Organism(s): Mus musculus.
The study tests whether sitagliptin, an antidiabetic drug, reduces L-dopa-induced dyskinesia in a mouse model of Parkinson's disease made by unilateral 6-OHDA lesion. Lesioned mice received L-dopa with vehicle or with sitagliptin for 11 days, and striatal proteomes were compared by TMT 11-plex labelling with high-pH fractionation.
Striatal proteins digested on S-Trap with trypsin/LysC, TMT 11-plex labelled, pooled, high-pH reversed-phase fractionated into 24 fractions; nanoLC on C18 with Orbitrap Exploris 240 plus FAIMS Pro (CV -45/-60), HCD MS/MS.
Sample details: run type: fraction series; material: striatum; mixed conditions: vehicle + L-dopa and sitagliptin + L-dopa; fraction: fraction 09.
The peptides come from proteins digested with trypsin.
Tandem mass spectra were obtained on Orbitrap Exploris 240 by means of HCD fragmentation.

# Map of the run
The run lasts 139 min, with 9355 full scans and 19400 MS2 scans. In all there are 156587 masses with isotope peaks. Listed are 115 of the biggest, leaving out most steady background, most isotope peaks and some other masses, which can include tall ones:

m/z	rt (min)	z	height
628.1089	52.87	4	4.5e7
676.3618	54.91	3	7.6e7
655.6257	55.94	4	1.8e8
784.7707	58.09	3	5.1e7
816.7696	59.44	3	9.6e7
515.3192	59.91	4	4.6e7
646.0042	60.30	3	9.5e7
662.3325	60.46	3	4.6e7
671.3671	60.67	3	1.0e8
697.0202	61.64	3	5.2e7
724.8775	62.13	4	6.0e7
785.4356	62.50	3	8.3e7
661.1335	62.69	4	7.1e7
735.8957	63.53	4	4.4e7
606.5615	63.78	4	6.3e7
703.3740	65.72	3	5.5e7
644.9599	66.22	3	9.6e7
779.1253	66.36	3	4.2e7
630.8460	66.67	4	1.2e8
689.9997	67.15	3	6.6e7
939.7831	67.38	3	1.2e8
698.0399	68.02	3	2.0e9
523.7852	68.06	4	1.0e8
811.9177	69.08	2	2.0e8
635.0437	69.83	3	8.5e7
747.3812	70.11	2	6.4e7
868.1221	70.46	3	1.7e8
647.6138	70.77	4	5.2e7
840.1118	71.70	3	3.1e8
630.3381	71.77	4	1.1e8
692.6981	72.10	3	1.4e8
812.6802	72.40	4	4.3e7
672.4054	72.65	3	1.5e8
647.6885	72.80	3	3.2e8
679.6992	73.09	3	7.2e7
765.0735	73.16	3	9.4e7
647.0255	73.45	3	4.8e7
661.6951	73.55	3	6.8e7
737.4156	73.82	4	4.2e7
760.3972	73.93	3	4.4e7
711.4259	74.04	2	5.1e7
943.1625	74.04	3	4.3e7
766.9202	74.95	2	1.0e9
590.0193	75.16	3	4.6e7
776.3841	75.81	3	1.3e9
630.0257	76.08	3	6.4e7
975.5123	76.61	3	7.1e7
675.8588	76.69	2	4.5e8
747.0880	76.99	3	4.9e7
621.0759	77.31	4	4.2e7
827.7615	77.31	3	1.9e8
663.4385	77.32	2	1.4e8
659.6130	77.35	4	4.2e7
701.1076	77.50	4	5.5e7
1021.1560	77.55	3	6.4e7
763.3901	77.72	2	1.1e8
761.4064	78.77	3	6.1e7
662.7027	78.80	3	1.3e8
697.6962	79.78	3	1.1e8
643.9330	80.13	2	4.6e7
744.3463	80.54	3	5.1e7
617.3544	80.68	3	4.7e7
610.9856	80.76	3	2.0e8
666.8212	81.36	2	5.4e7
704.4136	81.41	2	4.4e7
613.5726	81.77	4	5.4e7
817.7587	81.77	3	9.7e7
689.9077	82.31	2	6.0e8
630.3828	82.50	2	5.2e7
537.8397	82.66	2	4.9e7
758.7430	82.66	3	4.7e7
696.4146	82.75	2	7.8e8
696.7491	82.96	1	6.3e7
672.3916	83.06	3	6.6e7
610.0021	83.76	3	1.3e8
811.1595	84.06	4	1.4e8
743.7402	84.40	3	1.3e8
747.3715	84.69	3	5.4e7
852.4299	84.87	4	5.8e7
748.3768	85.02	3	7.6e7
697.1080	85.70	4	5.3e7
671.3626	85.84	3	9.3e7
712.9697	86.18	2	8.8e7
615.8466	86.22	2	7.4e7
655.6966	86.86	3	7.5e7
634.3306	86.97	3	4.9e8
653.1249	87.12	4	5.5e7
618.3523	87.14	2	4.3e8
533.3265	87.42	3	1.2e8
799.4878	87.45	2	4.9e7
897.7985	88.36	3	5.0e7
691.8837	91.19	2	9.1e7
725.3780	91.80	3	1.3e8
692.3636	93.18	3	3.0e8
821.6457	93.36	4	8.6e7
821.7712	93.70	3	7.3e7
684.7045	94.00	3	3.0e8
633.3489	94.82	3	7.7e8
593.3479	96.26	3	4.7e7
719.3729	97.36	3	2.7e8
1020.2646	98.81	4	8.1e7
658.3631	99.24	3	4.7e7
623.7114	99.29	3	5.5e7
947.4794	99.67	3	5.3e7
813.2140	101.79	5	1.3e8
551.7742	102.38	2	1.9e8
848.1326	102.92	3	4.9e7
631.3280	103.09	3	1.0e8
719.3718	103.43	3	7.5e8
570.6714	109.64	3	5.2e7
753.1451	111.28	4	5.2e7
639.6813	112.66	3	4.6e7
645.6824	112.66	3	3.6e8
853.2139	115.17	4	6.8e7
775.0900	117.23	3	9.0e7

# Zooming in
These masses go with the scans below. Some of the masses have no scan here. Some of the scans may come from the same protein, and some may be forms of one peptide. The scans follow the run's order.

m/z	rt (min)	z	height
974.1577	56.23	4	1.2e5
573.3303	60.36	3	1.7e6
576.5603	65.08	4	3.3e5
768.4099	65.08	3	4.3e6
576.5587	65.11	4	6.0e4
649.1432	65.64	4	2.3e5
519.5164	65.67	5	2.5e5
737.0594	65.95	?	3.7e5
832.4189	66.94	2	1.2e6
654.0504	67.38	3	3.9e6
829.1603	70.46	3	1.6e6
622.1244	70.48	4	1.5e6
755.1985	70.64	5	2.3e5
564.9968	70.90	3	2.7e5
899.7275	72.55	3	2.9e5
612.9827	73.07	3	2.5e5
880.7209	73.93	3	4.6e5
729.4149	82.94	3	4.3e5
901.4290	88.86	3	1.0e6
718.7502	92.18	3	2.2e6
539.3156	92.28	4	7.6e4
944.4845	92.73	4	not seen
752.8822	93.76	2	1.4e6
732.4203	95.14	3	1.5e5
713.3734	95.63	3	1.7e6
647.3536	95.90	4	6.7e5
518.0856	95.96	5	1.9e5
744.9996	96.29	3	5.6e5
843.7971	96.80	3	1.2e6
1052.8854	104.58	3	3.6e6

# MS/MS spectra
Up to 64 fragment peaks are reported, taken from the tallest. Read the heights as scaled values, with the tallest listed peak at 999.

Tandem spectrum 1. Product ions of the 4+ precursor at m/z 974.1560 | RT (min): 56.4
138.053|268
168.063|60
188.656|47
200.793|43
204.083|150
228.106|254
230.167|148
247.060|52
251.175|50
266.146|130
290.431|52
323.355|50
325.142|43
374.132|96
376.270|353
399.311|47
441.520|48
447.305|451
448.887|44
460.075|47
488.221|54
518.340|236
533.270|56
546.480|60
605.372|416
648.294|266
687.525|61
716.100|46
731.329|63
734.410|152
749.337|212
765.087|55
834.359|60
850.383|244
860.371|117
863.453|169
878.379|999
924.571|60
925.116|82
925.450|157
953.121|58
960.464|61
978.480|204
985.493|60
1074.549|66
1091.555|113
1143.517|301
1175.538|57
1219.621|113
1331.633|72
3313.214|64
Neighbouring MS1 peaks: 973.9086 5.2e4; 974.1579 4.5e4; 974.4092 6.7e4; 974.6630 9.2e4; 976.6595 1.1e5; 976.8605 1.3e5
Identified fragments: y1 at 376.270, y2 at 447.305, y3 at 518.340, y4 at 605.372, y5 at 734.410, y6 at 863.453, y7 at 978.480, y8 at 1091.555, b3 at 533.270, b4 at 648.294, b5 at 749.337, b6 at 878.379, b9 at 1143.517, y7-H2O at 960.464, b5-H2O at 731.329, b6-H2O at 860.371, a6 at 850.383, int(PPA) at 266.146, int(PM(ox)E) at 374.132, whole tag at 230.167
First choice: (tmt)-DTSDTEPPAPM(ox)EETSMMEEC(cam)Q(deam)GTLDEESAAK(tmt) via the M+2 peak
Match confidence: 25%
Alternative assignments: (tmt)-DTSDTEPPAPM(ox)EETSMMEEC(cam)QGTLDEESAAK(tmt) via the M+3 peak, 25%; (tmt)-DTSDTEPPAPMEETSM(ox)MEEC(cam)QGTLDEESAAK(tmt) via the M+3 peak, 20%; (tmt)-DTSDTEPPAPMEETSMM(ox)EEC(cam)QGTLDEESAAK(tmt) via the M+3 peak, 20%
From: Intracellular hyaluronan-binding protein 4 (Habp4, Q9JKS5)

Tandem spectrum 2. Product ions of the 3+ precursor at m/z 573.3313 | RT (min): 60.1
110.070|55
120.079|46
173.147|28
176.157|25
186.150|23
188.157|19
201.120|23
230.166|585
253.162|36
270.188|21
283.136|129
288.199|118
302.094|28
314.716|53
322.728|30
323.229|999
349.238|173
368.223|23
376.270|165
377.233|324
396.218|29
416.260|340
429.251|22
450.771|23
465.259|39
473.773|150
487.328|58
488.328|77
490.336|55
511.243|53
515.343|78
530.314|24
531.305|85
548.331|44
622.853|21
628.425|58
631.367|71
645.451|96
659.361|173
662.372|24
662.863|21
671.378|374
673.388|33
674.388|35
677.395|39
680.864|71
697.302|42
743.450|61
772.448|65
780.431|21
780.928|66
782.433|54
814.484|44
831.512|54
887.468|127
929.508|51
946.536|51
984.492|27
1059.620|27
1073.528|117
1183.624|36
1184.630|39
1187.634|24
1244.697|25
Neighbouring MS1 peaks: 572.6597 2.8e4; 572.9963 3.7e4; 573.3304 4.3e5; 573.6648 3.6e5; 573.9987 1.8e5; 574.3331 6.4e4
Identified fragments: y1 at 376.270, y3 at 645.451, y3 2+ at 323.229, y5 at 831.512, y5 2+ at 416.260, y6 at 946.536, y6 2+ at 473.773, y7 at 1059.620, y7 2+ at 530.314, y9 at 1244.697, y9 2+ at 622.853, y10 2+ at 671.378, b1 at 377.233, b3 at 531.305, b4 at 659.361, b5 at 772.448, b6 at 887.468, b8 at 1073.528, y2-NH3 at 515.343, y3-NH3 at 628.425, y3-NH3 2+ at 314.716, y4-NH3 at 743.450, y5-NH3 at 814.484, y6-NH3 at 929.508, y6-NH3 2+ at 465.259, y10-H2O 2+ at 662.372, a1 at 349.238, a4 at 631.367, int(LR) at 270.188, int(PGQ) at 283.136, int(N(deam)AD) at 302.094, int(PGQL) at 396.218, int(PGQLN(deam)) at 511.243, imm(F) at 120.079, whole tag at 230.166
First choice: (tmt)-FPGQLN(deam)ADLRK(tmt)
Match confidence: 99%
Alternative assignments: none
From: Tubulin beta-4A chain (Tubb4a, Q9D6F9) (or a close relative)

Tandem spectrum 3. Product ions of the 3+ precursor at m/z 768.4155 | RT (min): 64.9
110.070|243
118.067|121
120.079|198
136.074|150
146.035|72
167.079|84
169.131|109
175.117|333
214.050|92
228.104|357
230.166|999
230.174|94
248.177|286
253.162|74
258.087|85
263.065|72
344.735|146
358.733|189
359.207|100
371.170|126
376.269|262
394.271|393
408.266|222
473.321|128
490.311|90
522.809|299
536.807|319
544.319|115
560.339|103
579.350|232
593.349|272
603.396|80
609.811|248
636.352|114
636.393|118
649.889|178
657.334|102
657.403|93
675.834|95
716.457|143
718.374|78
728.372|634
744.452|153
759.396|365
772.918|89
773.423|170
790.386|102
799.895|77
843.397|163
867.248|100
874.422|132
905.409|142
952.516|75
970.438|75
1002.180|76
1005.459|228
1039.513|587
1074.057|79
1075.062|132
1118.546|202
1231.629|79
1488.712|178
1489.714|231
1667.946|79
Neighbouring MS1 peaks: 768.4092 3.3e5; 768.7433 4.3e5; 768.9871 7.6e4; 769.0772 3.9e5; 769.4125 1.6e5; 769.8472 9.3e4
Identified fragments: y1 at 175.117, y4 at 544.319, y6 at 759.396, y7 at 874.422, y8 at 1005.459, y9 at 1118.546, y10 at 1231.629, y12 at 1488.712, b1 at 359.207, b2 at 716.457, b2 2+ at 358.733, b3 2+ at 408.266, b5 2+ at 536.807, b6 2+ at 593.349, b7 2+ at 649.889, b9 2+ at 772.918, int(PC(cam)I) at 371.170, whole tag at 230.166, y12 iso1 at 1489.714
First choice: (tmt)-EK(tmt)VPC(cam)ILMN(deam)NTQQLR
Match confidence: 99%
Alternative assignments: none
From: Protein unc-13 homolog A (Unc13a, Q4KUS2)

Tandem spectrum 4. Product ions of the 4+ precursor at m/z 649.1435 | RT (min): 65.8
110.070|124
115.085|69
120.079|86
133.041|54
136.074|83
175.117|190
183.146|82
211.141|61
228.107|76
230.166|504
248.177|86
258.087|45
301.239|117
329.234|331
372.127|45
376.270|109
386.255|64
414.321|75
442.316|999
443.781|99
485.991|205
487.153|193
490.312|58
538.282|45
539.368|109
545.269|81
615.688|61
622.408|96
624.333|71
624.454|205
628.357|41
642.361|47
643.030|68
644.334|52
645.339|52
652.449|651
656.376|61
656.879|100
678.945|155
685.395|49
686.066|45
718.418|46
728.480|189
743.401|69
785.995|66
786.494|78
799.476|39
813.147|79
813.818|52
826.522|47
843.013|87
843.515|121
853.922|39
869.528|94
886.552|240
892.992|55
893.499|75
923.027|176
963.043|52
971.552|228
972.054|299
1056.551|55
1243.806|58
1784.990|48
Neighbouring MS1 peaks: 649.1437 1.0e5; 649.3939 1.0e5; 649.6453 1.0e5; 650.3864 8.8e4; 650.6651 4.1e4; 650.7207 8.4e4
Identified fragments: y1 at 175.117, y6 at 886.552, y6 2+ at 443.781, y7 at 1243.806, y7 2+ at 622.408, y8 2+ at 678.945, y9 2+ at 728.480, y9 3+ at 485.991, y10 2+ at 785.995, y11 2+ at 843.013, y12 2+ at 923.027, y12 3+ at 615.688, y13 2+ at 971.552, b1 at 329.234, b2 at 442.316, b3 at 539.368, b4 at 652.449, y5-H2O 2+ at 386.255, y6-NH3 at 869.528, y13-NH3 2+ at 963.043, a1 at 301.239, a2 at 414.321, a4 at 624.454, int(IP-CO) at 183.146, int(IP) at 211.141, int(PC(cam)) at 258.087, int(PC(cam)N) at 372.127, int(PC(cam)ND) at 487.153, imm(C(cam)) at 133.041, whole tag at 230.166, y10 2+ iso1 at 786.494, y11 2+ iso1 at 843.515, y13 2+ iso1 at 972.054
First choice: (tmt)-VIPLPC(cam)NDVIK(tmt)PGTVK(tmt)R
Match confidence: 99%
Alternative assignments: none
From: DnaJ homolog subfamily B member 5 (Dnajb5, O89114)

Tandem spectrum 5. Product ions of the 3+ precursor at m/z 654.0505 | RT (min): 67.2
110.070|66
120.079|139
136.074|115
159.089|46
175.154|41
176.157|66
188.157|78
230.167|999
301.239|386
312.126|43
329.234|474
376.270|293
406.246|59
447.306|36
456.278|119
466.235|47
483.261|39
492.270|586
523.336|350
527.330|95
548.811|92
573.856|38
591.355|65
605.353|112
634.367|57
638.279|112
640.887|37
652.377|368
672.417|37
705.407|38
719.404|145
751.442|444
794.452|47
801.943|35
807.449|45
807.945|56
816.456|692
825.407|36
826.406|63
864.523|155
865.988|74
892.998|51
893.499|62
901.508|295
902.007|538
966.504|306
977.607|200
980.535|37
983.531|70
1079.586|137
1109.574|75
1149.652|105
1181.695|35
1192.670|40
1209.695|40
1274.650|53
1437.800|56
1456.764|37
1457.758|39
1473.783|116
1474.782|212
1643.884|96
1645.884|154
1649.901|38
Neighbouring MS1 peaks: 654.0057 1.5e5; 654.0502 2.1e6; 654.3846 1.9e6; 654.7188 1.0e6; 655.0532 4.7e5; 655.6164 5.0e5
Identified fragments: y1 at 376.270, y2 at 523.336, y3 at 652.377, y4 at 751.442, y5 at 864.523, y6 at 977.607, y8 at 1149.652, y12 2+ at 816.456, b1 at 329.234, b3 at 527.330, b5 2+ at 406.246, b7 at 983.531, b7 2+ at 492.270, b8 2+ at 548.811, b9 at 1209.695, b9 2+ at 605.353, b11 at 1437.800, b11 2+ at 719.404, y3-H2O at 634.367, y12-H2O 2+ at 807.449, y12-NH3 2+ at 807.945, b5-NH3 at 794.452, b7-NH3 at 966.504, b7-H2O 2+ at 483.261, b8-NH3 at 1079.586, b9-NH3 at 1192.670, a1 at 301.239, a9 at 1181.695, imm(F) at 120.079, whole tag at 230.167
First choice: (tmt)-VPTQRGDLIVEFK(tmt)
Match confidence: 99%
Alternative assignments: none
From: DnaJ homolog subfamily B member 5 (Dnajb5, O89114)

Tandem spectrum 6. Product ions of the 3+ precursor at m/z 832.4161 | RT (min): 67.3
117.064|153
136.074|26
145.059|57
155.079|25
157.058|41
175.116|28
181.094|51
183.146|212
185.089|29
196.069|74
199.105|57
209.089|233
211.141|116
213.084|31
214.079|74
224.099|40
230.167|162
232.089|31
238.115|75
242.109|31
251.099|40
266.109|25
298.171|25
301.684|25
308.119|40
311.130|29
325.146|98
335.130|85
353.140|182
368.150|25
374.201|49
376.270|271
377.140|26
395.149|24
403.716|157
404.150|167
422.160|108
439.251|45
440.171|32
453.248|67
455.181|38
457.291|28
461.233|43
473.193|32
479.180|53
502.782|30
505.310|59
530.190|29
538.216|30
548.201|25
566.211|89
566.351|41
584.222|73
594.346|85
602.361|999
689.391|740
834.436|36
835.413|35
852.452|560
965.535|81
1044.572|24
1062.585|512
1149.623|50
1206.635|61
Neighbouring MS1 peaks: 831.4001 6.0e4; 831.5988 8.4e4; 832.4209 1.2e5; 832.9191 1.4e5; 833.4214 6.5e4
Identified fragments: y1 at 175.116, y7 at 835.413, b3 at 457.291, b4 at 594.346, b6 2+ at 403.716, b7 2+ at 453.248, b8 2+ at 502.782, a4 at 566.351, whole tag at 230.167
First choice: (tmt)-VAGHPDVVIN(deam)NAAGN(deam)FISPSER
Match confidence: 10%
Alternative assignments: (tmt)-VAGHPDVVIN(deam)N(deam)AAGNFISPSER, 10%; (tmt)-VAGHPDVVINN(deam)AAGN(deam)FISPSER, 10%
Localization is not certain.
From: 2,4-dienoyl-CoA reductase [(3E)-enoyl-CoA-producing], mitochondrial (Decr1, Q9CQ62), if the peptide is right

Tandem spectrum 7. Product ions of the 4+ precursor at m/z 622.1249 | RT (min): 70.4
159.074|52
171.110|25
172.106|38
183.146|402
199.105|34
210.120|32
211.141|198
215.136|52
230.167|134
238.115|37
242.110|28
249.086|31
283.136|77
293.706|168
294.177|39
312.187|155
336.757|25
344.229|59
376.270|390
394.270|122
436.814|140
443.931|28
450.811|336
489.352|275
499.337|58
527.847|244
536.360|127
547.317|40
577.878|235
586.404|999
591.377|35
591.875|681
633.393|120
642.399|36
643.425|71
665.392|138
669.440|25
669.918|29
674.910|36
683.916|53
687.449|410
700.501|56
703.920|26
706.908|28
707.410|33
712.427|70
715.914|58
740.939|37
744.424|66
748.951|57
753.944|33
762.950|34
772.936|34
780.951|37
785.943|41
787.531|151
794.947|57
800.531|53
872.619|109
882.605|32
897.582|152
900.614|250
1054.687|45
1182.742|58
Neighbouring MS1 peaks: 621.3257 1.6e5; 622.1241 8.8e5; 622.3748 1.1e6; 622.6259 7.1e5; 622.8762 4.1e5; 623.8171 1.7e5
Identified fragments: y1 at 376.270, y2 at 489.352, y3 at 586.404, y3 2+ at 293.706, y4 at 687.449, y4 2+ at 344.229, y5 at 800.531, y6 at 897.582, b2 at 700.501, b3 at 787.531, b3 2+ at 394.270, b4 at 900.614, b4 2+ at 450.811, b5 2+ at 499.337, b6 at 1054.687, b6 2+ at 527.847, b7 at 1182.742, b7 2+ at 591.875, b8 2+ at 665.392, b9 2+ at 715.914, b10 2+ at 744.424, b11 2+ at 794.947, y4-H2O at 669.440, b4-H2O at 882.605, b9-H2O 2+ at 706.908, b11-H2O 2+ at 785.943, a4 at 872.619, int(TG) at 159.074, int(TP-CO) at 171.110, int(LP-CO) at 183.146, int(TP) at 199.105, int(LP) at 211.141, int(IT) at 215.136, int(M(ox)T) at 249.086, int(PGQ) at 283.136, int(TPI-H2O) at 294.177, int(TPI) at 312.187, whole tag at 230.167, b9-H2O 2+ iso1 at 707.410
First choice: (tmt)-K(tmt)ISLPGQM(ox)TGTPITPLK(tmt)
Match confidence: 99%
Alternative assignments: none
From: Golgi reassembly-stacking protein 2 (Gorasp2, Q99JX3)

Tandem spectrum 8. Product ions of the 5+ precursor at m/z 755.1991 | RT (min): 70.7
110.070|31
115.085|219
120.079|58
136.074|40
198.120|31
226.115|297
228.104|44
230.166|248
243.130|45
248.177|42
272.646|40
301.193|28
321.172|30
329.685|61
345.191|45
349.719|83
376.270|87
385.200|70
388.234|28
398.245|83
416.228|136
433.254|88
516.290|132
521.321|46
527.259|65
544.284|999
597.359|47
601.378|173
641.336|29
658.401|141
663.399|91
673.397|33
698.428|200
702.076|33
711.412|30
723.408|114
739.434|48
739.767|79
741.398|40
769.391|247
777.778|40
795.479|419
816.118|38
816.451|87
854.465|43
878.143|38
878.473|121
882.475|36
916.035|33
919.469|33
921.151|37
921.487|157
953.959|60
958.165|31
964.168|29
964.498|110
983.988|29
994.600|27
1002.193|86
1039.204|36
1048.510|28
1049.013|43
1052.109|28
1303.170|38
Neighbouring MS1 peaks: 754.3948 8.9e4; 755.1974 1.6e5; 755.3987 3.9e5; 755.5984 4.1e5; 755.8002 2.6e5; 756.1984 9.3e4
Identified fragments: y1 at 376.270, y3 at 601.378, y3 2+ at 301.193, y4 at 698.428, y4 2+ at 349.719, y5 at 795.479, y5 2+ at 398.245, y7 2+ at 658.401, y11 2+ at 994.600, y11 3+ at 663.399, y12 2+ at 1052.109, y13 3+ at 739.434, y14 3+ at 777.778, y15 3+ at 816.118, y16 3+ at 854.465, y17 3+ at 878.143, y18 3+ at 921.151, y19 3+ at 964.168, b1 at 345.191, b2 at 416.228, b3 at 544.284, b4 at 641.336, b5 at 769.391, b6 at 882.475, b3-NH3 at 527.259, a2 at 388.234, a3 at 516.290, a5 at 741.398, int(QP-CO) at 198.120, int(QP) at 226.115, int(LE) at 243.130, int(YK(tmt)) at 521.321, int(LDSK(tmt)) at 673.397, imm(Y) at 136.074, whole tag at 230.166, y13 3+ iso1 at 739.767, y15 3+ iso1 at 816.451
First choice: (tmt)-DAQPQLEEADDDLDSK(tmt)LN(deam)YK(tmt)PPPQK(tmt)
Match confidence: 95%
Alternative assignments: none
From: Rho GDP-dissociation inhibitor 2 (Arhgdib, Q61599)

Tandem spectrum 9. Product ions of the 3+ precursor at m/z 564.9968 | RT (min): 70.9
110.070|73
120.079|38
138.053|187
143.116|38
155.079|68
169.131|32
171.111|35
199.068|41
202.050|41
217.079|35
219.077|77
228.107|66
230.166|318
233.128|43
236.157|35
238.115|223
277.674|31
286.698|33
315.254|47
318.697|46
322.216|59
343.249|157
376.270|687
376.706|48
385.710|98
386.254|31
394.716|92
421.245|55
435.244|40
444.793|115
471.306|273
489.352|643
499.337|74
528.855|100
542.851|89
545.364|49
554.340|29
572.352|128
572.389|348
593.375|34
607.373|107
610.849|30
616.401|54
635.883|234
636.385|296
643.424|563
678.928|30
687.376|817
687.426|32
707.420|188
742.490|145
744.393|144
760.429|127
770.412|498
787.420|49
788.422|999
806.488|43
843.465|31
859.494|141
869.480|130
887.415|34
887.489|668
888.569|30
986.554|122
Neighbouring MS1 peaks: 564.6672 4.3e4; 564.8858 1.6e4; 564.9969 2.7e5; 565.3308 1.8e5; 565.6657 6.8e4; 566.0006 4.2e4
Identified fragments: y1 at 376.270, y2 at 489.352, y3 at 636.385, y3 2+ at 318.697, y4 at 707.420, y5 at 806.488, b1 at 343.249, b2 at 471.306, b3 at 572.352, b4 at 687.376, b5 at 788.422, b6 at 887.489, b7 at 986.554, y3-CH4SO at 572.389, y3-CH4SO 2+ at 286.698, y4-CH4SO at 643.424, y5-CH4SO at 742.490, b3-H2O at 554.340, b5-H2O at 770.412, b6-H2O at 869.480, a1 at 315.254, a5 at 760.429, a6 at 859.494, int(VA-CO) at 143.116, int(VA) at 171.111, int(TD-H2O) at 199.068, int(TD) at 217.079, int(AM(ox)) at 219.077, whole tag at 230.166
First choice: (tmt)-IQTDTVVAM(ox)LK(tmt)
Match confidence: 99%
Alternative assignments: none
From: Porphobilinogen deaminase (Hmbs, P22907)

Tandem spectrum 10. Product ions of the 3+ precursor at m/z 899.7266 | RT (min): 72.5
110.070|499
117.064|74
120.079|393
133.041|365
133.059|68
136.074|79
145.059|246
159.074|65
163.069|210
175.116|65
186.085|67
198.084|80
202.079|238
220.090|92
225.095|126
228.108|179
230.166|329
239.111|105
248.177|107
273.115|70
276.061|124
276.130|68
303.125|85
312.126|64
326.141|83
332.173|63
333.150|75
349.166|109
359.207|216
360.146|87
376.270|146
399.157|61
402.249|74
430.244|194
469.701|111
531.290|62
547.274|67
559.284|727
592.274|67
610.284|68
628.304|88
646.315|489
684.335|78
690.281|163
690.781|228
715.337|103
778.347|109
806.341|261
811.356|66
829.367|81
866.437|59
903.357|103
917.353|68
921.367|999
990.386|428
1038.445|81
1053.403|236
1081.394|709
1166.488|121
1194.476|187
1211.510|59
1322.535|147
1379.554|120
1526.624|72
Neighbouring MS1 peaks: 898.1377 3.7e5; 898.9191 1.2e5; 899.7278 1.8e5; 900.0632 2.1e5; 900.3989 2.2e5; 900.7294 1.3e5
Identified fragments: y2 at 163.069, y3 at 220.090, y10 at 829.367, b1 at 359.207, b2 at 430.244, b3 at 559.284, b4 at 646.315, b5 at 806.341, b6 at 921.367, b7 at 1081.394, b8 at 1194.476, b9 at 1322.535, b10 at 1379.554, b11 at 1526.624, y2-H2O at 145.059, y3-H2O at 202.079, y4-H2O at 303.125, y5-H2O at 360.146, y10-H2O at 811.356, b4-H2O at 628.304, b6-H2O at 903.357, b16-NH3 2+ at 1038.445, a2 at 402.249, a3 at 531.290, a5 at 778.347, a7 at 1053.403, a8 at 1166.488, int(GT) at 159.074, int(QG) at 186.085, int(HS) at 225.095, int(TH) at 239.111, int(GGGT) at 273.115, int(C(cam)D) at 276.061, int(FQ) at 276.130, int(THS) at 326.141, int(QGF) at 333.150, imm(H) at 110.070, imm(F) at 120.079, imm(C(cam)) at 133.041, whole tag at 230.166
First choice: (tmt)-EAESC(cam)DC(cam)LQGFQLTHSLGGGTGSG
Match confidence: 99%
Alternative assignments: none
From: Tubulin beta-4A chain (Tubb4a, Q9D6F9) (or a close relative)

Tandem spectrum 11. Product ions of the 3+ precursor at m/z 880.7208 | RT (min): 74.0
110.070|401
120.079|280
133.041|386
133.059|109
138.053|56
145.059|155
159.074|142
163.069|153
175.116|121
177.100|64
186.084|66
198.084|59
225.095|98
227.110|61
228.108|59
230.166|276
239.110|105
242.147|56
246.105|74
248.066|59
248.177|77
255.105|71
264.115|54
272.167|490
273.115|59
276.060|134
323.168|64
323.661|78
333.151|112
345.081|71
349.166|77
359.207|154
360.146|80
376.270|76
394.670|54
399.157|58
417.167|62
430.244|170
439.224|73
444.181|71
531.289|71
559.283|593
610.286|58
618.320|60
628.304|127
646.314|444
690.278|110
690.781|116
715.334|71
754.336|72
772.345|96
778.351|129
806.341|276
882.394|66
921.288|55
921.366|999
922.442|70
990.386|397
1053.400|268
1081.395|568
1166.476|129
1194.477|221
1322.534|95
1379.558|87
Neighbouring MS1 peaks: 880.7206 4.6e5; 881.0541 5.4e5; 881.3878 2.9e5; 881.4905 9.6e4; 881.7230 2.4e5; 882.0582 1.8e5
Relative to scan 10, this peptide measures about 57.02 Da lighter. Recurring here: that scan's b3, b4, b5, b6, b7, b8, b9 and b10. Shifted by that mass: that scan's y3 to 163.069 (y2 here), y10 to 772.345 (y9 here).
Identified fragments: y2 at 163.069, y3 at 264.115, y9 at 772.345, b1 at 359.207, b2 at 430.244, b3 at 559.283, b4 at 646.314, b5 at 806.341, b6 at 921.366, b7 at 1081.395, b8 at 1194.477, b9 at 1322.534, b10 at 1379.558, y2-H2O at 145.059, y3-H2O at 246.105, y5-H2O at 360.146, y6-H2O at 417.167, y9-H2O at 754.336, y15-NH3 2+ at 715.334, b4-H2O at 628.304, a3 at 531.289, a4 at 618.320, a5 at 778.351, a7 at 1053.400, a8 at 1166.476, int(GT) at 159.074, int(QG) at 186.084, int(HS) at 225.095, int(TH) at 239.110, int(LQ) at 242.147, int(SC(cam)) at 248.066, int(GGGT) at 273.115, int(C(cam)D) at 276.060, int(QGF) at 333.151, int(LTHS) at 439.224, imm(H) at 110.070, imm(F) at 120.079, imm(C(cam)) at 133.041, whole tag at 230.166
First choice: (tmt)-EAESC(cam)DC(cam)LQGFQLTHSLGGGTGS
Match confidence: 99%
Alternative assignments: none
From: Tubulin beta-4A chain (Tubb4a, Q9D6F9) (or a close relative)

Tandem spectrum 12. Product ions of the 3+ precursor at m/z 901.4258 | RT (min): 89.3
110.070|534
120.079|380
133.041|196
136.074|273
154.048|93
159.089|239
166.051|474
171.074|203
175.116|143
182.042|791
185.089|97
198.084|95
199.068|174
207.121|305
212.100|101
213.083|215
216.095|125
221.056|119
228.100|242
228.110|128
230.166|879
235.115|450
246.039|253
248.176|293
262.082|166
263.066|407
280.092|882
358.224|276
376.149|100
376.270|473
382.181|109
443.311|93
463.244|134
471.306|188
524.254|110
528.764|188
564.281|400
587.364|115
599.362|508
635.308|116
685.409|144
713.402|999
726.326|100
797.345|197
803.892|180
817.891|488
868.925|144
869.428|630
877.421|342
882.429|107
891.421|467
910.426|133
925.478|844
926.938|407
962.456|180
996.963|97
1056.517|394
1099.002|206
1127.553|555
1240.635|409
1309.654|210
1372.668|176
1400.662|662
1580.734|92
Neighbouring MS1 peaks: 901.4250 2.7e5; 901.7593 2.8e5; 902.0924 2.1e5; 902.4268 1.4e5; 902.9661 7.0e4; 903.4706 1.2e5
Identified fragments: y1 at 166.051, y2 at 280.092, b1 at 358.224, b2 at 471.306, b3 at 599.362, b4 at 713.402, b6 at 925.478, b7 at 1056.517, b8 at 1127.553, b9 at 1240.635, b10 at 1400.662, b12 2+ at 817.891, b13 2+ at 891.421, b14 2+ at 926.938, b15 2+ at 962.456, b18 2+ at 1099.002, y2-CH4SO at 216.095, y2-H2O at 262.082, y2-NH3 at 263.066, y3-NH3 at 376.149, b16-H2O 2+ at 996.963, a2 at 443.311, a4 at 685.409, a10 at 1372.668, int(PD-CO) at 185.089, int(PH-CO) at 207.121, int(NP) at 212.100, int(PD) at 213.083, int(PH) at 235.115, int(PHF) at 382.181, int(PHFAA) at 524.254, imm(H) at 110.070, imm(F) at 120.079, imm(C(cam)) at 133.041, whole tag at 230.166
First choice: (tmt)-QLQNPDMALC(cam)PHFAASEGLINM(ox)
Match confidence: 99%
Alternative assignments: none
From: ELMO domain-containing protein 1 (Elmod1, Q3V1U8)

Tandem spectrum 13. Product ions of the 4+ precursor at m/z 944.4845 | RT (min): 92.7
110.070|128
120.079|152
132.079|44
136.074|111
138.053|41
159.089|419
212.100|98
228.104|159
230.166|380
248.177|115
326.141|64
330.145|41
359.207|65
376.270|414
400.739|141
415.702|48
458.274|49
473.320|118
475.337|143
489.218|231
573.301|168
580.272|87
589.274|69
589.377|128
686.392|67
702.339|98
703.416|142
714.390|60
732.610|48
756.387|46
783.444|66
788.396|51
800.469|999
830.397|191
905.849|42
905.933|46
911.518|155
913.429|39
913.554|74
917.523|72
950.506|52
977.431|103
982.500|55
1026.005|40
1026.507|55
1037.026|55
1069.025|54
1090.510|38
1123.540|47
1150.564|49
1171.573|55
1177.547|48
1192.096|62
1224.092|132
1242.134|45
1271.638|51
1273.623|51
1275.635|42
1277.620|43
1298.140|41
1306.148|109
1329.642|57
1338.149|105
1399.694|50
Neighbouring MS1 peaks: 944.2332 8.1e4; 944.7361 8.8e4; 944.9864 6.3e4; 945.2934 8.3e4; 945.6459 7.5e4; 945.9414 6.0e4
Identified fragments: y1 at 376.270, y2 at 475.337, y3 at 589.377, y4 at 703.416, y5 at 800.469, y5 2+ at 400.739, y6 at 913.554, b1 at 359.207, b2 at 458.274, b3 at 573.301, b4 at 702.339, b5 at 830.397, b6 at 977.431, b7 at 1090.510, b8 at 1177.547, b15 2+ at 1069.025, b16 2+ at 1150.564, b17 2+ at 1224.092, b18 2+ at 1273.623, b19 2+ at 1338.149, y4-NH3 at 686.392, y5-NH3 at 783.444, b6-CH4SO at 913.429, b19-NH3 2+ at 1329.642, int(PN) at 212.100, int(PNN) at 326.141, imm(F) at 120.079, imm(Y) at 136.074, imm(W) at 159.089, whole tag at 230.166
First choice: (tmt)-EVDEQM(ox)LSVQSK(tmt)NSSYFVEWIPNNVK(tmt) via the M+1 peak
Match confidence: 99%
Alternative assignments: none
From: Tubulin beta-4A chain (Tubb4a, Q9D6F9)

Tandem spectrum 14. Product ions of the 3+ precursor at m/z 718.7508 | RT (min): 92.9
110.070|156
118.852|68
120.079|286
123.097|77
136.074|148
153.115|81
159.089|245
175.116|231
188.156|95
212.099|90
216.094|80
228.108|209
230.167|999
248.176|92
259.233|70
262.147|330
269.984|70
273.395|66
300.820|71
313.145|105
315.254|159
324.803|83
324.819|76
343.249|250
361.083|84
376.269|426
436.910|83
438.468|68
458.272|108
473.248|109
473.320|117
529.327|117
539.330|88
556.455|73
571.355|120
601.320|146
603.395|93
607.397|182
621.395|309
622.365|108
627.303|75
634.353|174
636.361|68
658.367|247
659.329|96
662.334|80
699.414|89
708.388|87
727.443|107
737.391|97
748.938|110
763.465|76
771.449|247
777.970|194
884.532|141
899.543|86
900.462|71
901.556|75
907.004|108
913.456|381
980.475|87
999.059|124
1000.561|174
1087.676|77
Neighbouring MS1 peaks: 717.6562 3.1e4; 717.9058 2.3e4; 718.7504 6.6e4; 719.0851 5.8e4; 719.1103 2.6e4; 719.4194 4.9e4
Identified fragments: y1 at 175.116, y2 at 262.147, y5 at 601.320, y8 at 913.456, y11 2+ at 748.938, b1 at 343.249, b2 at 529.327, b3 at 658.367, b4 at 771.449, b5 at 884.532, b6 2+ at 621.395, a1 at 315.254, int(PNT) at 313.145, imm(W) at 159.089, whole tag at 230.167
First choice: (tmt)-LWELLK(tmt)PNTPLESR
Match confidence: 99%
Alternative assignments: none
From: ELMO domain-containing protein 1 (Elmod1, Q3V1U8)

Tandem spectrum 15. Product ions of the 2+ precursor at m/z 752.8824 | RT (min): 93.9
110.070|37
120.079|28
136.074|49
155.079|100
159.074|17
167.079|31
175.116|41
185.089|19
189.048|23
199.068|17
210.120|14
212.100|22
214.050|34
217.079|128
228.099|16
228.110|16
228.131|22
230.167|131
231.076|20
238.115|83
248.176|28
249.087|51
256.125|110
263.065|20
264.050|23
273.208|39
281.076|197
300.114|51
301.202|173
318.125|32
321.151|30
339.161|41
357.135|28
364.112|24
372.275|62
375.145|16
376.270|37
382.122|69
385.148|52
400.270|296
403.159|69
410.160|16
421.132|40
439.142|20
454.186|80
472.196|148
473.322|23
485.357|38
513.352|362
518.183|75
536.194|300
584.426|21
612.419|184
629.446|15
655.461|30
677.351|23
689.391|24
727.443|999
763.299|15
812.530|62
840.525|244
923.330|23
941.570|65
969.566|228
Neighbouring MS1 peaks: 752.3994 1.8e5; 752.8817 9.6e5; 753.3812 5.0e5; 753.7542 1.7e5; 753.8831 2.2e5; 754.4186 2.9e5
Identified fragments: y2 at 281.076, y3 at 382.122, y4 at 439.142, y5 at 536.194, b1 at 301.202, b2 at 400.270, b3 at 513.352, b4 at 612.419, b5 at 727.443, b6 at 840.525, b7 at 969.566, y2-CH4SO at 217.079, y2-H2O at 263.065, y3-CH4SO at 318.125, y3-H2O at 364.112, y4-CH4SO at 375.145, y4-H2O at 421.132, y5-CH4SO at 472.196, y5-H2O at 518.183, a1 at 273.208, a2 at 372.275, a3 at 485.357, a4 at 584.426, a6 at 812.530, a7 at 941.570, int(PG) at 155.079, int(GT) at 159.074, int(TM(ox)-H2O) at 231.076, int(PGT-H2O) at 238.115, int(TM(ox)) at 249.087, int(PGT) at 256.125, int(PGTM(ox)) at 403.159, whole tag at 230.167
First choice: (tmt)-AVLVDLEPGTM(ox)D
Match confidence: 99%
Alternative assignments: none
From: Tubulin beta-4A chain (Tubb4a, Q9D6F9) (or a close relative)

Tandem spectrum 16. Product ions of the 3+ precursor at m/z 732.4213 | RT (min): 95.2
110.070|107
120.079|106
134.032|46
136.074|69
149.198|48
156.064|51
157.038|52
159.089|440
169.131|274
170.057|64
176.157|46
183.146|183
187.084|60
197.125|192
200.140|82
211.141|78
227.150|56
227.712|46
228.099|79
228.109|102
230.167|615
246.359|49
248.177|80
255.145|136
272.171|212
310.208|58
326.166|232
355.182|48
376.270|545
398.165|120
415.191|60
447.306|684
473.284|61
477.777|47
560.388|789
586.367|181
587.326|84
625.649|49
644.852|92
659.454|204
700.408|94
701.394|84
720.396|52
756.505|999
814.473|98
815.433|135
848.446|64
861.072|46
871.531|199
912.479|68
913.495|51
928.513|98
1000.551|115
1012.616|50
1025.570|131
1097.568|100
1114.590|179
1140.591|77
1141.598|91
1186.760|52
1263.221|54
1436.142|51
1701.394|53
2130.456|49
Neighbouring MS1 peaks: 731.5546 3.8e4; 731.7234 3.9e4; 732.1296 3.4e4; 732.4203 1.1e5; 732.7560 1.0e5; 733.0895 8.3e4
Identified fragments: y1 at 376.270, y2 at 447.306, y3 at 560.388, y4 at 659.454, y5 at 756.505, y6 at 871.531, b3 at 415.191, b6 at 1000.551, b7 at 1114.590, b7-NH3 at 1097.568, a2 at 272.171, int(PV-CO) at 169.131, int(PL-CO) at 183.146, int(PV) at 197.125, int(PL) at 211.141, int(PVL) at 310.208, int(PLD) at 326.166, int(K(tmt)D) at 473.284, int(DLK(tmt)) at 586.367, int(K(tmt)DN) at 587.326, int(LK(tmt)DN) at 700.408, int(DLK(tmt)D) at 701.394, imm(W) at 159.089, whole tag at 230.167
First choice: WLDLK(tmt)DNPLDPVLAK(tmt)
Match confidence: 99%
Alternative assignments: none
From: Leucine-rich repeat-containing protein 59 (Lrrc59, Q922Q8)

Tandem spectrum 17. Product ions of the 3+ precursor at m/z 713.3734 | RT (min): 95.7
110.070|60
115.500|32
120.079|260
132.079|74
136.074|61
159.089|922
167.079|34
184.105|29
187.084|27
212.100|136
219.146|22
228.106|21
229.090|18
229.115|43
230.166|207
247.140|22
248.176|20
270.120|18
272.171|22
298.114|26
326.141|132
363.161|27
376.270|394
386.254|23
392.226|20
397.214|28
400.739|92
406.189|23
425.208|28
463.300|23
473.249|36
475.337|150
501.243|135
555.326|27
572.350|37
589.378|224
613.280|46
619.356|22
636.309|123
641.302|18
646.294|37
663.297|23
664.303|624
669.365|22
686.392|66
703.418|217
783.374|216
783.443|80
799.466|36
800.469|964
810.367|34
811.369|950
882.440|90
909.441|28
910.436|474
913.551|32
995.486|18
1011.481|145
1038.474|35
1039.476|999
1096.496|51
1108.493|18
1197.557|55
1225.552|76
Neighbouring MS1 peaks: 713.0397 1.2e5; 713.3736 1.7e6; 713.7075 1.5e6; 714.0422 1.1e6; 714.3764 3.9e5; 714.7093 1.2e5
Identified fragments: y1 at 376.270, y2 at 475.337, y3 at 589.378, y4 at 703.418, y5 at 800.469, y5 2+ at 400.739, y6 at 913.551, b3 at 501.243, b4 at 664.303, b5 at 811.369, b6 at 910.436, b7 at 1039.476, b8 at 1225.552, y3-NH3 at 572.350, y4-NH3 at 686.392, y5-NH3 at 783.443, y5-NH3 2+ at 392.226, b4-H2O at 646.294, a3 at 473.249, a4 at 636.309, a5 at 783.374, a6 at 882.440, a7 at 1011.481, a8 at 1197.557, int(PN-CO) at 184.105, int(PN) at 212.100, int(FV-CO) at 219.146, int(NN) at 229.090, int(VE) at 229.115, int(FV) at 247.140, int(PNN) at 326.141, int(WIP) at 397.214, int(PNNV) at 425.208, imm(F) at 120.079, imm(Y) at 136.074, imm(W) at 159.089, whole tag at 230.166
First choice: (tmt)-N(-nh3)SSYFVEWIPNNVK(tmt)
Match confidence: 70%
Alternative assignments: none
From: Tubulin beta-4A chain (Tubb4a, Q9D6F9) (or a close relative), if the peptide is right

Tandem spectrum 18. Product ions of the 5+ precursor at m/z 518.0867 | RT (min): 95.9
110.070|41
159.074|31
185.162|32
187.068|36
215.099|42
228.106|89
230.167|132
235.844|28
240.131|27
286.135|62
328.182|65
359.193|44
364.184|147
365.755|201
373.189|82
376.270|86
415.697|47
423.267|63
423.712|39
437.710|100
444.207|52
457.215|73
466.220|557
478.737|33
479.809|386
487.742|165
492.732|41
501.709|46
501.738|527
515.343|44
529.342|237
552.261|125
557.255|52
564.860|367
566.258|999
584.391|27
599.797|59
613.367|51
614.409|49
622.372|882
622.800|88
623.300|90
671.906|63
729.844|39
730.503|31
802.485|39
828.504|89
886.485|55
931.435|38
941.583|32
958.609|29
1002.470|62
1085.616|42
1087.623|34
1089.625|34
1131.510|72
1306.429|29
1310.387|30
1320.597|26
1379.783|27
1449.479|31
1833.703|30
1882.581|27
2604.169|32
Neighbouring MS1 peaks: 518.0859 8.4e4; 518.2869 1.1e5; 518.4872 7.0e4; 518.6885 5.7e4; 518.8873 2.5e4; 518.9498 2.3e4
Identified fragments: y1 at 376.270, y4 at 730.503, y4 2+ at 365.755, y5 2+ at 423.267, y6 at 958.609, y6 2+ at 479.809, y7 2+ at 529.342, y8 2+ at 564.860, y9 2+ at 622.372, y10 2+ at 671.906, b4 2+ at 373.189, b5 2+ at 437.710, b6 at 931.435, b6 2+ at 466.220, b7 at 1002.470, b7 2+ at 501.738, b8 at 1131.510, b8 2+ at 566.258, b9 2+ at 622.800, b11 2+ at 729.844, y2-NH3 at 515.343, y3-NH3 at 614.409, y5-NH3 at 828.504, y6-NH3 at 941.583, y9-H2O 2+ at 613.367, b4-H2O 2+ at 364.184, b6-H2O 2+ at 457.215, b7-H2O 2+ at 492.732, b8-H2O 2+ at 557.255, int(EG-CO) at 159.074, int(EG) at 187.068, int(VD) at 215.099, int(VDA) at 286.135, int(LVD) at 328.182, imm(H) at 110.070, whole tag at 230.167, b9 2+ iso1 at 623.300
First choice: (tmt)-GH(cam)YTEGAELVDAVLDVVRK(tmt)
Match confidence: 70%
Alternative assignments: none
From: Tubulin beta-4A chain (Tubb4a, Q9D6F9), if the peptide is right

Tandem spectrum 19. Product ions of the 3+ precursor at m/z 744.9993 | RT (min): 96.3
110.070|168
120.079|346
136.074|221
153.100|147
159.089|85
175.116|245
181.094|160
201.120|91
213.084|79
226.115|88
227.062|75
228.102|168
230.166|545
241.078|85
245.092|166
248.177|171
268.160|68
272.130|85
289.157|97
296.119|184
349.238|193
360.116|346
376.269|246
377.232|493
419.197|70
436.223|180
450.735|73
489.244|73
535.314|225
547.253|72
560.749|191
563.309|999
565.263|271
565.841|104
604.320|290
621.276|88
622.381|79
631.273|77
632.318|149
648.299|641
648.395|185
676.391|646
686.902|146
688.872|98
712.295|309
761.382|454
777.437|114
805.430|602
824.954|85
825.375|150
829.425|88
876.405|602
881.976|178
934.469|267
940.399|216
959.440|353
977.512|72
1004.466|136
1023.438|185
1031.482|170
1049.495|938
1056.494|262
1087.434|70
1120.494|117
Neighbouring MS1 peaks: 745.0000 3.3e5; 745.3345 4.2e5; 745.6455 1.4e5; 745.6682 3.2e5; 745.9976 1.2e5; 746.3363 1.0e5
Identified fragments: y1 at 175.116, y2 at 289.157, y3 at 436.223, y4 at 565.263, y5 at 712.295, y6 at 825.375, y7 at 940.399, y8 at 1087.434, b1 at 377.232, b2 at 563.309, b3 at 676.391, b4 at 805.430, b5 at 934.469, b6 at 1049.495, y2-NH3 at 272.130, y3-NH3 at 419.197, y4-H2O at 547.253, y5-CH4SO at 648.299, y6-CH4SO at 761.382, y7-CH4SO at 876.405, y8-CH4SO at 1023.438, y9-CH4SO at 1120.494, b6-H2O at 1031.482, a1 at 349.238, a2 at 535.314, a3 at 648.395, a4 at 777.437, int(DP) at 213.084, int(PM(ox)) at 245.092, int(DPM(ox)) at 360.116, imm(F) at 120.079, imm(W) at 159.089, whole tag at 230.166
First choice: (tmt)-FWIEEDPM(ox)DIM(ox)EFNR
Match confidence: 99%
Alternative assignments: none
From: ELMO domain-containing protein 1 (Elmod1, Q3V1U8)

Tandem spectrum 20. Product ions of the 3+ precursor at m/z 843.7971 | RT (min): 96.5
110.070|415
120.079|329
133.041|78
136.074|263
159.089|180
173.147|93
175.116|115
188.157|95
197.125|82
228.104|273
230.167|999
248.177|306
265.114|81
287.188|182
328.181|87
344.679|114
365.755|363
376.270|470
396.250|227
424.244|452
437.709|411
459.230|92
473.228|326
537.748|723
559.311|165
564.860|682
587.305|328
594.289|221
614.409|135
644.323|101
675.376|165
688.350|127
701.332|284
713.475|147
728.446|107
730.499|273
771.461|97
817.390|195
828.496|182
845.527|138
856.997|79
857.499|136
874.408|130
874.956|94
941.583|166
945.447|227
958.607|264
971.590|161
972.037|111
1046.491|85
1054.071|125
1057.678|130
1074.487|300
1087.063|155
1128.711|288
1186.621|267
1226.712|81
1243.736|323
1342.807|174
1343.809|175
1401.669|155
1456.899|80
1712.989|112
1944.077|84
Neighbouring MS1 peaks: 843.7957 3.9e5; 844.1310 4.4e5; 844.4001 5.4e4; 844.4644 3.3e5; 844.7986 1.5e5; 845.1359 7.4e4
Identified fragments: y1 at 376.270, y4 at 730.499, y4 2+ at 365.755, y5 at 845.527, y6 at 958.607, y7 at 1057.678, y8 at 1128.711, y8 2+ at 564.860, y9 at 1243.736, y10 at 1342.807, y11 2+ at 728.446, y14 at 1712.989, y14 2+ at 856.997, y16 2+ at 972.037, b1 at 287.188, b2 at 424.244, b3 at 587.305, b4 at 688.350, b4 2+ at 344.679, b5 at 817.390, b6 at 874.408, b6 2+ at 437.709, b7 at 945.447, b7 2+ at 473.228, b8 at 1074.487, b8 2+ at 537.748, b9 2+ at 594.289, b11 at 1401.669, b11 2+ at 701.332, y3-NH3 at 614.409, y4-NH3 at 713.475, y6-NH3 at 941.583, y9-NH3 at 1226.712, a2 at 396.250, a3 at 559.311, a8 at 1046.491, int(YT) at 265.114, int(LVD) at 328.181, imm(H) at 110.070, imm(Y) at 136.074, whole tag at 230.167, y14 2+ iso1 at 857.499, y10 iso1 at 1343.809
First choice: (tmt)-GHYTEGAELVDAVLDVVRK(tmt)
Match confidence: 99%
Alternative assignments: none
From: Tubulin beta-4A chain (Tubb4a, Q9D6F9)

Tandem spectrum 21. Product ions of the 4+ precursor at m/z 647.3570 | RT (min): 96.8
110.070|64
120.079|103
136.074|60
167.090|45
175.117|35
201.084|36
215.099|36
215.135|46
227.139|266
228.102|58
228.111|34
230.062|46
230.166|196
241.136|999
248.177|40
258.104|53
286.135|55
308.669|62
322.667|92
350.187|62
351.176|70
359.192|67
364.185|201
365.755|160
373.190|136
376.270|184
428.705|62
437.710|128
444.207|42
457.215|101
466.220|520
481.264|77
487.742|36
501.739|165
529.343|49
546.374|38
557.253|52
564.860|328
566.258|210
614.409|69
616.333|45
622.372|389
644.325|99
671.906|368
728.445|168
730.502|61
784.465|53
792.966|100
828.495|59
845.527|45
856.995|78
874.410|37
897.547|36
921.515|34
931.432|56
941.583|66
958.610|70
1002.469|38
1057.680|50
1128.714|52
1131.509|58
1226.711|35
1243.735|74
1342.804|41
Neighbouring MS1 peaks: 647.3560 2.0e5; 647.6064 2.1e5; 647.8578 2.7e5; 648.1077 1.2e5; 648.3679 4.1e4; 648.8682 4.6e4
Against scan 20, the neutral mass is about 57.03 Da heavier. The peaks in common include scan 20's y6, y7, y8, y8 2+, y9, y10, y11 2+ and y14 2+. Moved by the same mass, divided by the ion's charge: that scan's b2 to 481.264, b3 to 644.325, b4 2+ to 373.190, b5 to 874.410, b6 to 931.432.
Identified fragments: y1 at 376.270, y4 at 730.502, y4 2+ at 365.755, y5 at 845.527, y6 at 958.610, y7 at 1057.680, y7 2+ at 529.343, y8 at 1128.714, y8 2+ at 564.860, y9 at 1243.735, y9 2+ at 622.372, y10 at 1342.804, y10 2+ at 671.906, y11 2+ at 728.445, y12 2+ at 792.966, y14 2+ at 856.995, y15 2+ at 921.515, b2 at 481.264, b2 2+ at 241.136, b3 at 644.325, b3 2+ at 322.667, b4 2+ at 373.190, b5 at 874.410, b5 2+ at 437.710, b6 at 931.432, b6 2+ at 466.220, b7 at 1002.469, b7 2+ at 501.739, b8 at 1131.509, b8 2+ at 566.258, y3-NH3 at 614.409, y6-NH3 at 941.583, y9-NH3 at 1226.711, b4-H2O 2+ at 364.185, b5-H2O 2+ at 428.705, b6-H2O 2+ at 457.215, b8-H2O 2+ at 557.253, a3 at 616.333, int(AE) at 201.084, int(VD) at 215.099, int(EGA) at 258.104, int(VDA) at 286.135, imm(H) at 110.070, imm(Y) at 136.074, whole tag at 230.166
First choice: (tmt)-GH(cam)YTEGAELVDAVLDVVRK(tmt)
Match confidence: 75%
Alternative assignments: none
From: Tubulin beta-4A chain (Tubb4a, Q9D6F9), if the peptide is right

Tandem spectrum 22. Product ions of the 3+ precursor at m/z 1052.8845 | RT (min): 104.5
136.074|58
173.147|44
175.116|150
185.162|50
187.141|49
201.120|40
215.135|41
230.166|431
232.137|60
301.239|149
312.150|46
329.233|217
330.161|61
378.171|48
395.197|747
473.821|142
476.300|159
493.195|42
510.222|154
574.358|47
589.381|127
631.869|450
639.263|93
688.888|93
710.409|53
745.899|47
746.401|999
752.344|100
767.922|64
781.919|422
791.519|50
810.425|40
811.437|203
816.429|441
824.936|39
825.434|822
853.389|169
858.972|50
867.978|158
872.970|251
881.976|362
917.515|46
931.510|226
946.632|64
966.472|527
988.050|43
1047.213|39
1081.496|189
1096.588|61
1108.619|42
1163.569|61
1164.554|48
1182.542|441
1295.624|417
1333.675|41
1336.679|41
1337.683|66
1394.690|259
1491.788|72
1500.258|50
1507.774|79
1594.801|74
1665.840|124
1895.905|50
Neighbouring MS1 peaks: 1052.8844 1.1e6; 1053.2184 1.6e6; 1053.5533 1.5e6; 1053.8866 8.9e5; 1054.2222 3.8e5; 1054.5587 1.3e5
Identified fragments: y1 at 175.116, y2 at 232.137, y3 at 395.197, y4 at 510.222, y5 at 639.263, y6 at 752.344, y7 at 853.389, y8 at 966.472, y9 at 1081.496, y10 at 1182.542, y11 at 1295.624, y12 at 1394.690, y13 at 1507.774, y14 at 1594.801, y15 at 1665.840, b1 at 329.233, b2 at 476.300, b3 at 589.381, b4 at 946.632, b4 2+ at 473.821, b7 2+ at 574.358, b8 2+ at 631.869, b9 2+ at 688.888, b10 at 1491.788, b10 2+ at 746.401, b11 2+ at 781.919, b12 2+ at 825.434, b13 2+ at 881.976, b14 2+ at 931.510, b15 2+ at 988.050, y3-NH3 at 378.171, y4-NH3 at 493.195, b12-H2O 2+ at 816.429, b13-H2O 2+ at 872.970, a1 at 301.239, prec-NH3 3+ at 1047.213, int(IT-CO) at 187.141, int(SL) at 201.120, int(IT) at 215.135, int(ITD-H2O) at 312.150, int(ITD) at 330.161, imm(Y) at 136.074, whole tag at 230.166
First choice: (tmt)-VFLK(tmt)GGSDNDASLVITDLTLEDYGR
Match confidence: 99%
Alternative assignments: none
From: Hyaluronan and proteoglycan link protein 1 (Hapln1, Q9QUP5)

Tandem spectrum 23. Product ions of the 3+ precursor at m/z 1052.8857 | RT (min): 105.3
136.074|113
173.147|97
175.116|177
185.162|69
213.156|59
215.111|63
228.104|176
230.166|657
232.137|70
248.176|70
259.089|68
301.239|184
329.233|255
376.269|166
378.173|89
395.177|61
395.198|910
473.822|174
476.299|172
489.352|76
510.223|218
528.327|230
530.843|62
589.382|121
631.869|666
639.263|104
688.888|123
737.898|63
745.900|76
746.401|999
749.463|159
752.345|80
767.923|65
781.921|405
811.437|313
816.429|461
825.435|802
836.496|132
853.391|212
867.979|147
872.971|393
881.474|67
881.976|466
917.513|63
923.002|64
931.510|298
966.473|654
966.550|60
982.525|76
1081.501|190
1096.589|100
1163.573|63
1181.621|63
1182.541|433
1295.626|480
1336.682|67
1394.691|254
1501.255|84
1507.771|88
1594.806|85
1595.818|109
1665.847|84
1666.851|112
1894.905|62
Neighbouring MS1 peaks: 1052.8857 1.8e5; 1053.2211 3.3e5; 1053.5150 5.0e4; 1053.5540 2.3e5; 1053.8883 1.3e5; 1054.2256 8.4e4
Same precursor as scan 22. The peaks in common include that scan's y8, y9, y10, y11, y12, y13, y14 and y15.
Identified fragments: y1 at 175.116, y2 at 232.137, y3 at 395.198, y4 at 510.223, y5 at 639.263, y6 at 752.345, y7 at 853.391, y8 at 966.473, y9 at 1081.501, y10 at 1182.541, y11 at 1295.626, y12 at 1394.691, y13 at 1507.771, y14 at 1594.806, y15 at 1665.847, y17 at 1894.905, b1 at 329.233, b2 at 476.299, b3 at 589.382, b4 2+ at 473.822, b6 2+ at 530.843, b8 2+ at 631.869, b9 2+ at 688.888, b10 2+ at 746.401, b11 2+ at 781.921, b12 2+ at 825.435, b13 2+ at 881.976, b14 2+ at 931.510, y2-NH3 at 215.111, y3-NH3 at 378.173, b12-H2O 2+ at 816.429, b13-H2O 2+ at 872.971, b14-NH3 2+ at 923.002, a1 at 301.239, int(LV-CO) at 185.162, int(LV) at 213.156, imm(Y) at 136.074, whole tag at 230.166, y14 iso1 at 1595.818, y15 iso1 at 1666.851
First choice: (tmt)-VFLK(tmt)GGSDNDASLVITDLTLEDYGR
Match confidence: 99%
Alternative assignments: none
From: Hyaluronan and proteoglycan link protein 1 (Hapln1, Q9QUP5)

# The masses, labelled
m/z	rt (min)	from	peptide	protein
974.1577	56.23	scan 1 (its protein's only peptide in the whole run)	(tmt)-DTSDTEPPAPM(ox)EETSMMEEC(cam)Q(deam)GTLDEESAAK(tmt) via the M+2 peak (modification uncertain)	Habp4 (rests on one peptide)
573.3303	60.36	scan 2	(tmt)-FPGQLN(deam)ADLRK(tmt)	Tubb4a (or a close relative)
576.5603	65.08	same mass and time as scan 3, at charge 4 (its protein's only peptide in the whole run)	(tmt)-EK(tmt)VPC(cam)ILMN(deam)NTQQLR	Unc13a (rests on one peptide)
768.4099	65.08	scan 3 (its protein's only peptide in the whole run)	(tmt)-EK(tmt)VPC(cam)ILMN(deam)NTQQLR	Unc13a (rests on one peptide)
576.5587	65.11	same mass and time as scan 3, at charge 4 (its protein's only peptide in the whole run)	(tmt)-EK(tmt)VPC(cam)ILMN(deam)NTQQLR	Unc13a (rests on one peptide)
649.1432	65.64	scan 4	(tmt)-VIPLPC(cam)NDVIK(tmt)PGTVK(tmt)R	Dnajb5
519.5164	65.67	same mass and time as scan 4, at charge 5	(tmt)-VIPLPC(cam)NDVIK(tmt)PGTVK(tmt)R	Dnajb5
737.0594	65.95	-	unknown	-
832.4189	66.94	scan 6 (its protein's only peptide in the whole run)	(tmt)-VAGHPDVVIN(deam)NAAGN(deam)FISPSER (only a guess)	Decr1, if the peptide is right (rests on one peptide)
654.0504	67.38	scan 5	(tmt)-VPTQRGDLIVEFK(tmt)	Dnajb5
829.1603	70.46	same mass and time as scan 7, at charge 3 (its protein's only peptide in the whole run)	(tmt)-K(tmt)ISLPGQM(ox)TGTPITPLK(tmt)	Gorasp2 (rests on one peptide)
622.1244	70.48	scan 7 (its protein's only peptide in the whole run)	(tmt)-K(tmt)ISLPGQM(ox)TGTPITPLK(tmt)	Gorasp2 (rests on one peptide)
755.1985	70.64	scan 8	(tmt)-DAQPQLEEADDDLDSK(tmt)LN(deam)YK(tmt)PPPQK(tmt)	Arhgdib
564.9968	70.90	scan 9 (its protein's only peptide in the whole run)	(tmt)-IQTDTVVAM(ox)LK(tmt)	Hmbs (rests on one peptide)
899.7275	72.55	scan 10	(tmt)-EAESC(cam)DC(cam)LQGFQLTHSLGGGTGSG	Tubb4a (or a close relative)
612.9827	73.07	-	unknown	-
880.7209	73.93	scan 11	(tmt)-EAESC(cam)DC(cam)LQGFQLTHSLGGGTGS	Tubb4a (or a close relative)
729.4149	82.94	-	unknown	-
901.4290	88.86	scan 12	(tmt)-QLQNPDMALC(cam)PHFAASEGLINM(ox)	Elmod1
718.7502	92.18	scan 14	(tmt)-LWELLK(tmt)PNTPLESR	Elmod1
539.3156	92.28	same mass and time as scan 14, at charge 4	(tmt)-LWELLK(tmt)PNTPLESR	Elmod1
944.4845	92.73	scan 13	(tmt)-EVDEQM(ox)LSVQSK(tmt)NSSYFVEWIPNNVK(tmt) via the M+1 peak	Tubb4a
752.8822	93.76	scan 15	(tmt)-AVLVDLEPGTM(ox)D	Tubb4a (or a close relative)
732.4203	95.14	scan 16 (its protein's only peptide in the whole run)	WLDLK(tmt)DNPLDPVLAK(tmt)	Lrrc59 (rests on one peptide)
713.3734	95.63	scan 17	(tmt)-N(-nh3)SSYFVEWIPNNVK(tmt) (uncertain)	Tubb4a (or a close relative), if the peptide is right
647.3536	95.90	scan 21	(tmt)-GH(cam)YTEGAELVDAVLDVVRK(tmt) (uncertain)	Tubb4a, if the peptide is right
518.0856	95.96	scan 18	(tmt)-GH(cam)YTEGAELVDAVLDVVRK(tmt) (uncertain)	Tubb4a, if the peptide is right
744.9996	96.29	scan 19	(tmt)-FWIEEDPM(ox)DIM(ox)EFNR	Elmod1
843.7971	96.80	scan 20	(tmt)-GHYTEGAELVDAVLDVVRK(tmt)	Tubb4a
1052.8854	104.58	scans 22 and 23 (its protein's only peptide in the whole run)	(tmt)-VFLK(tmt)GGSDNDASLVITDLTLEDYGR	Hapln1 (rests on one peptide)

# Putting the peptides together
- Scans 2, 10, 11, 13, 15 and 20: 6 peptides of Tubulin beta-4A chain (Tubb4a, Q9D6F9). These scans cover residues 63-74, 104-146, 242-252 and 325-350 of its 444 residues. 4 of the peptides could also come from a close relative. Scans 17, 18 and 21 may belong here too.
- Scans 4 and 5: 2 peptides of DnaJ homolog subfamily B member 5 (Dnajb5, O89114). These scans cover residues 287-303 and 314-326 of its 348 residues.
- Scans 12, 14 and 19: 3 peptides of ELMO domain-containing protein 1 (Elmod1, Q3V1U8). These scans cover residues 141-154, 279-293 and 305-326 of its 326 residues.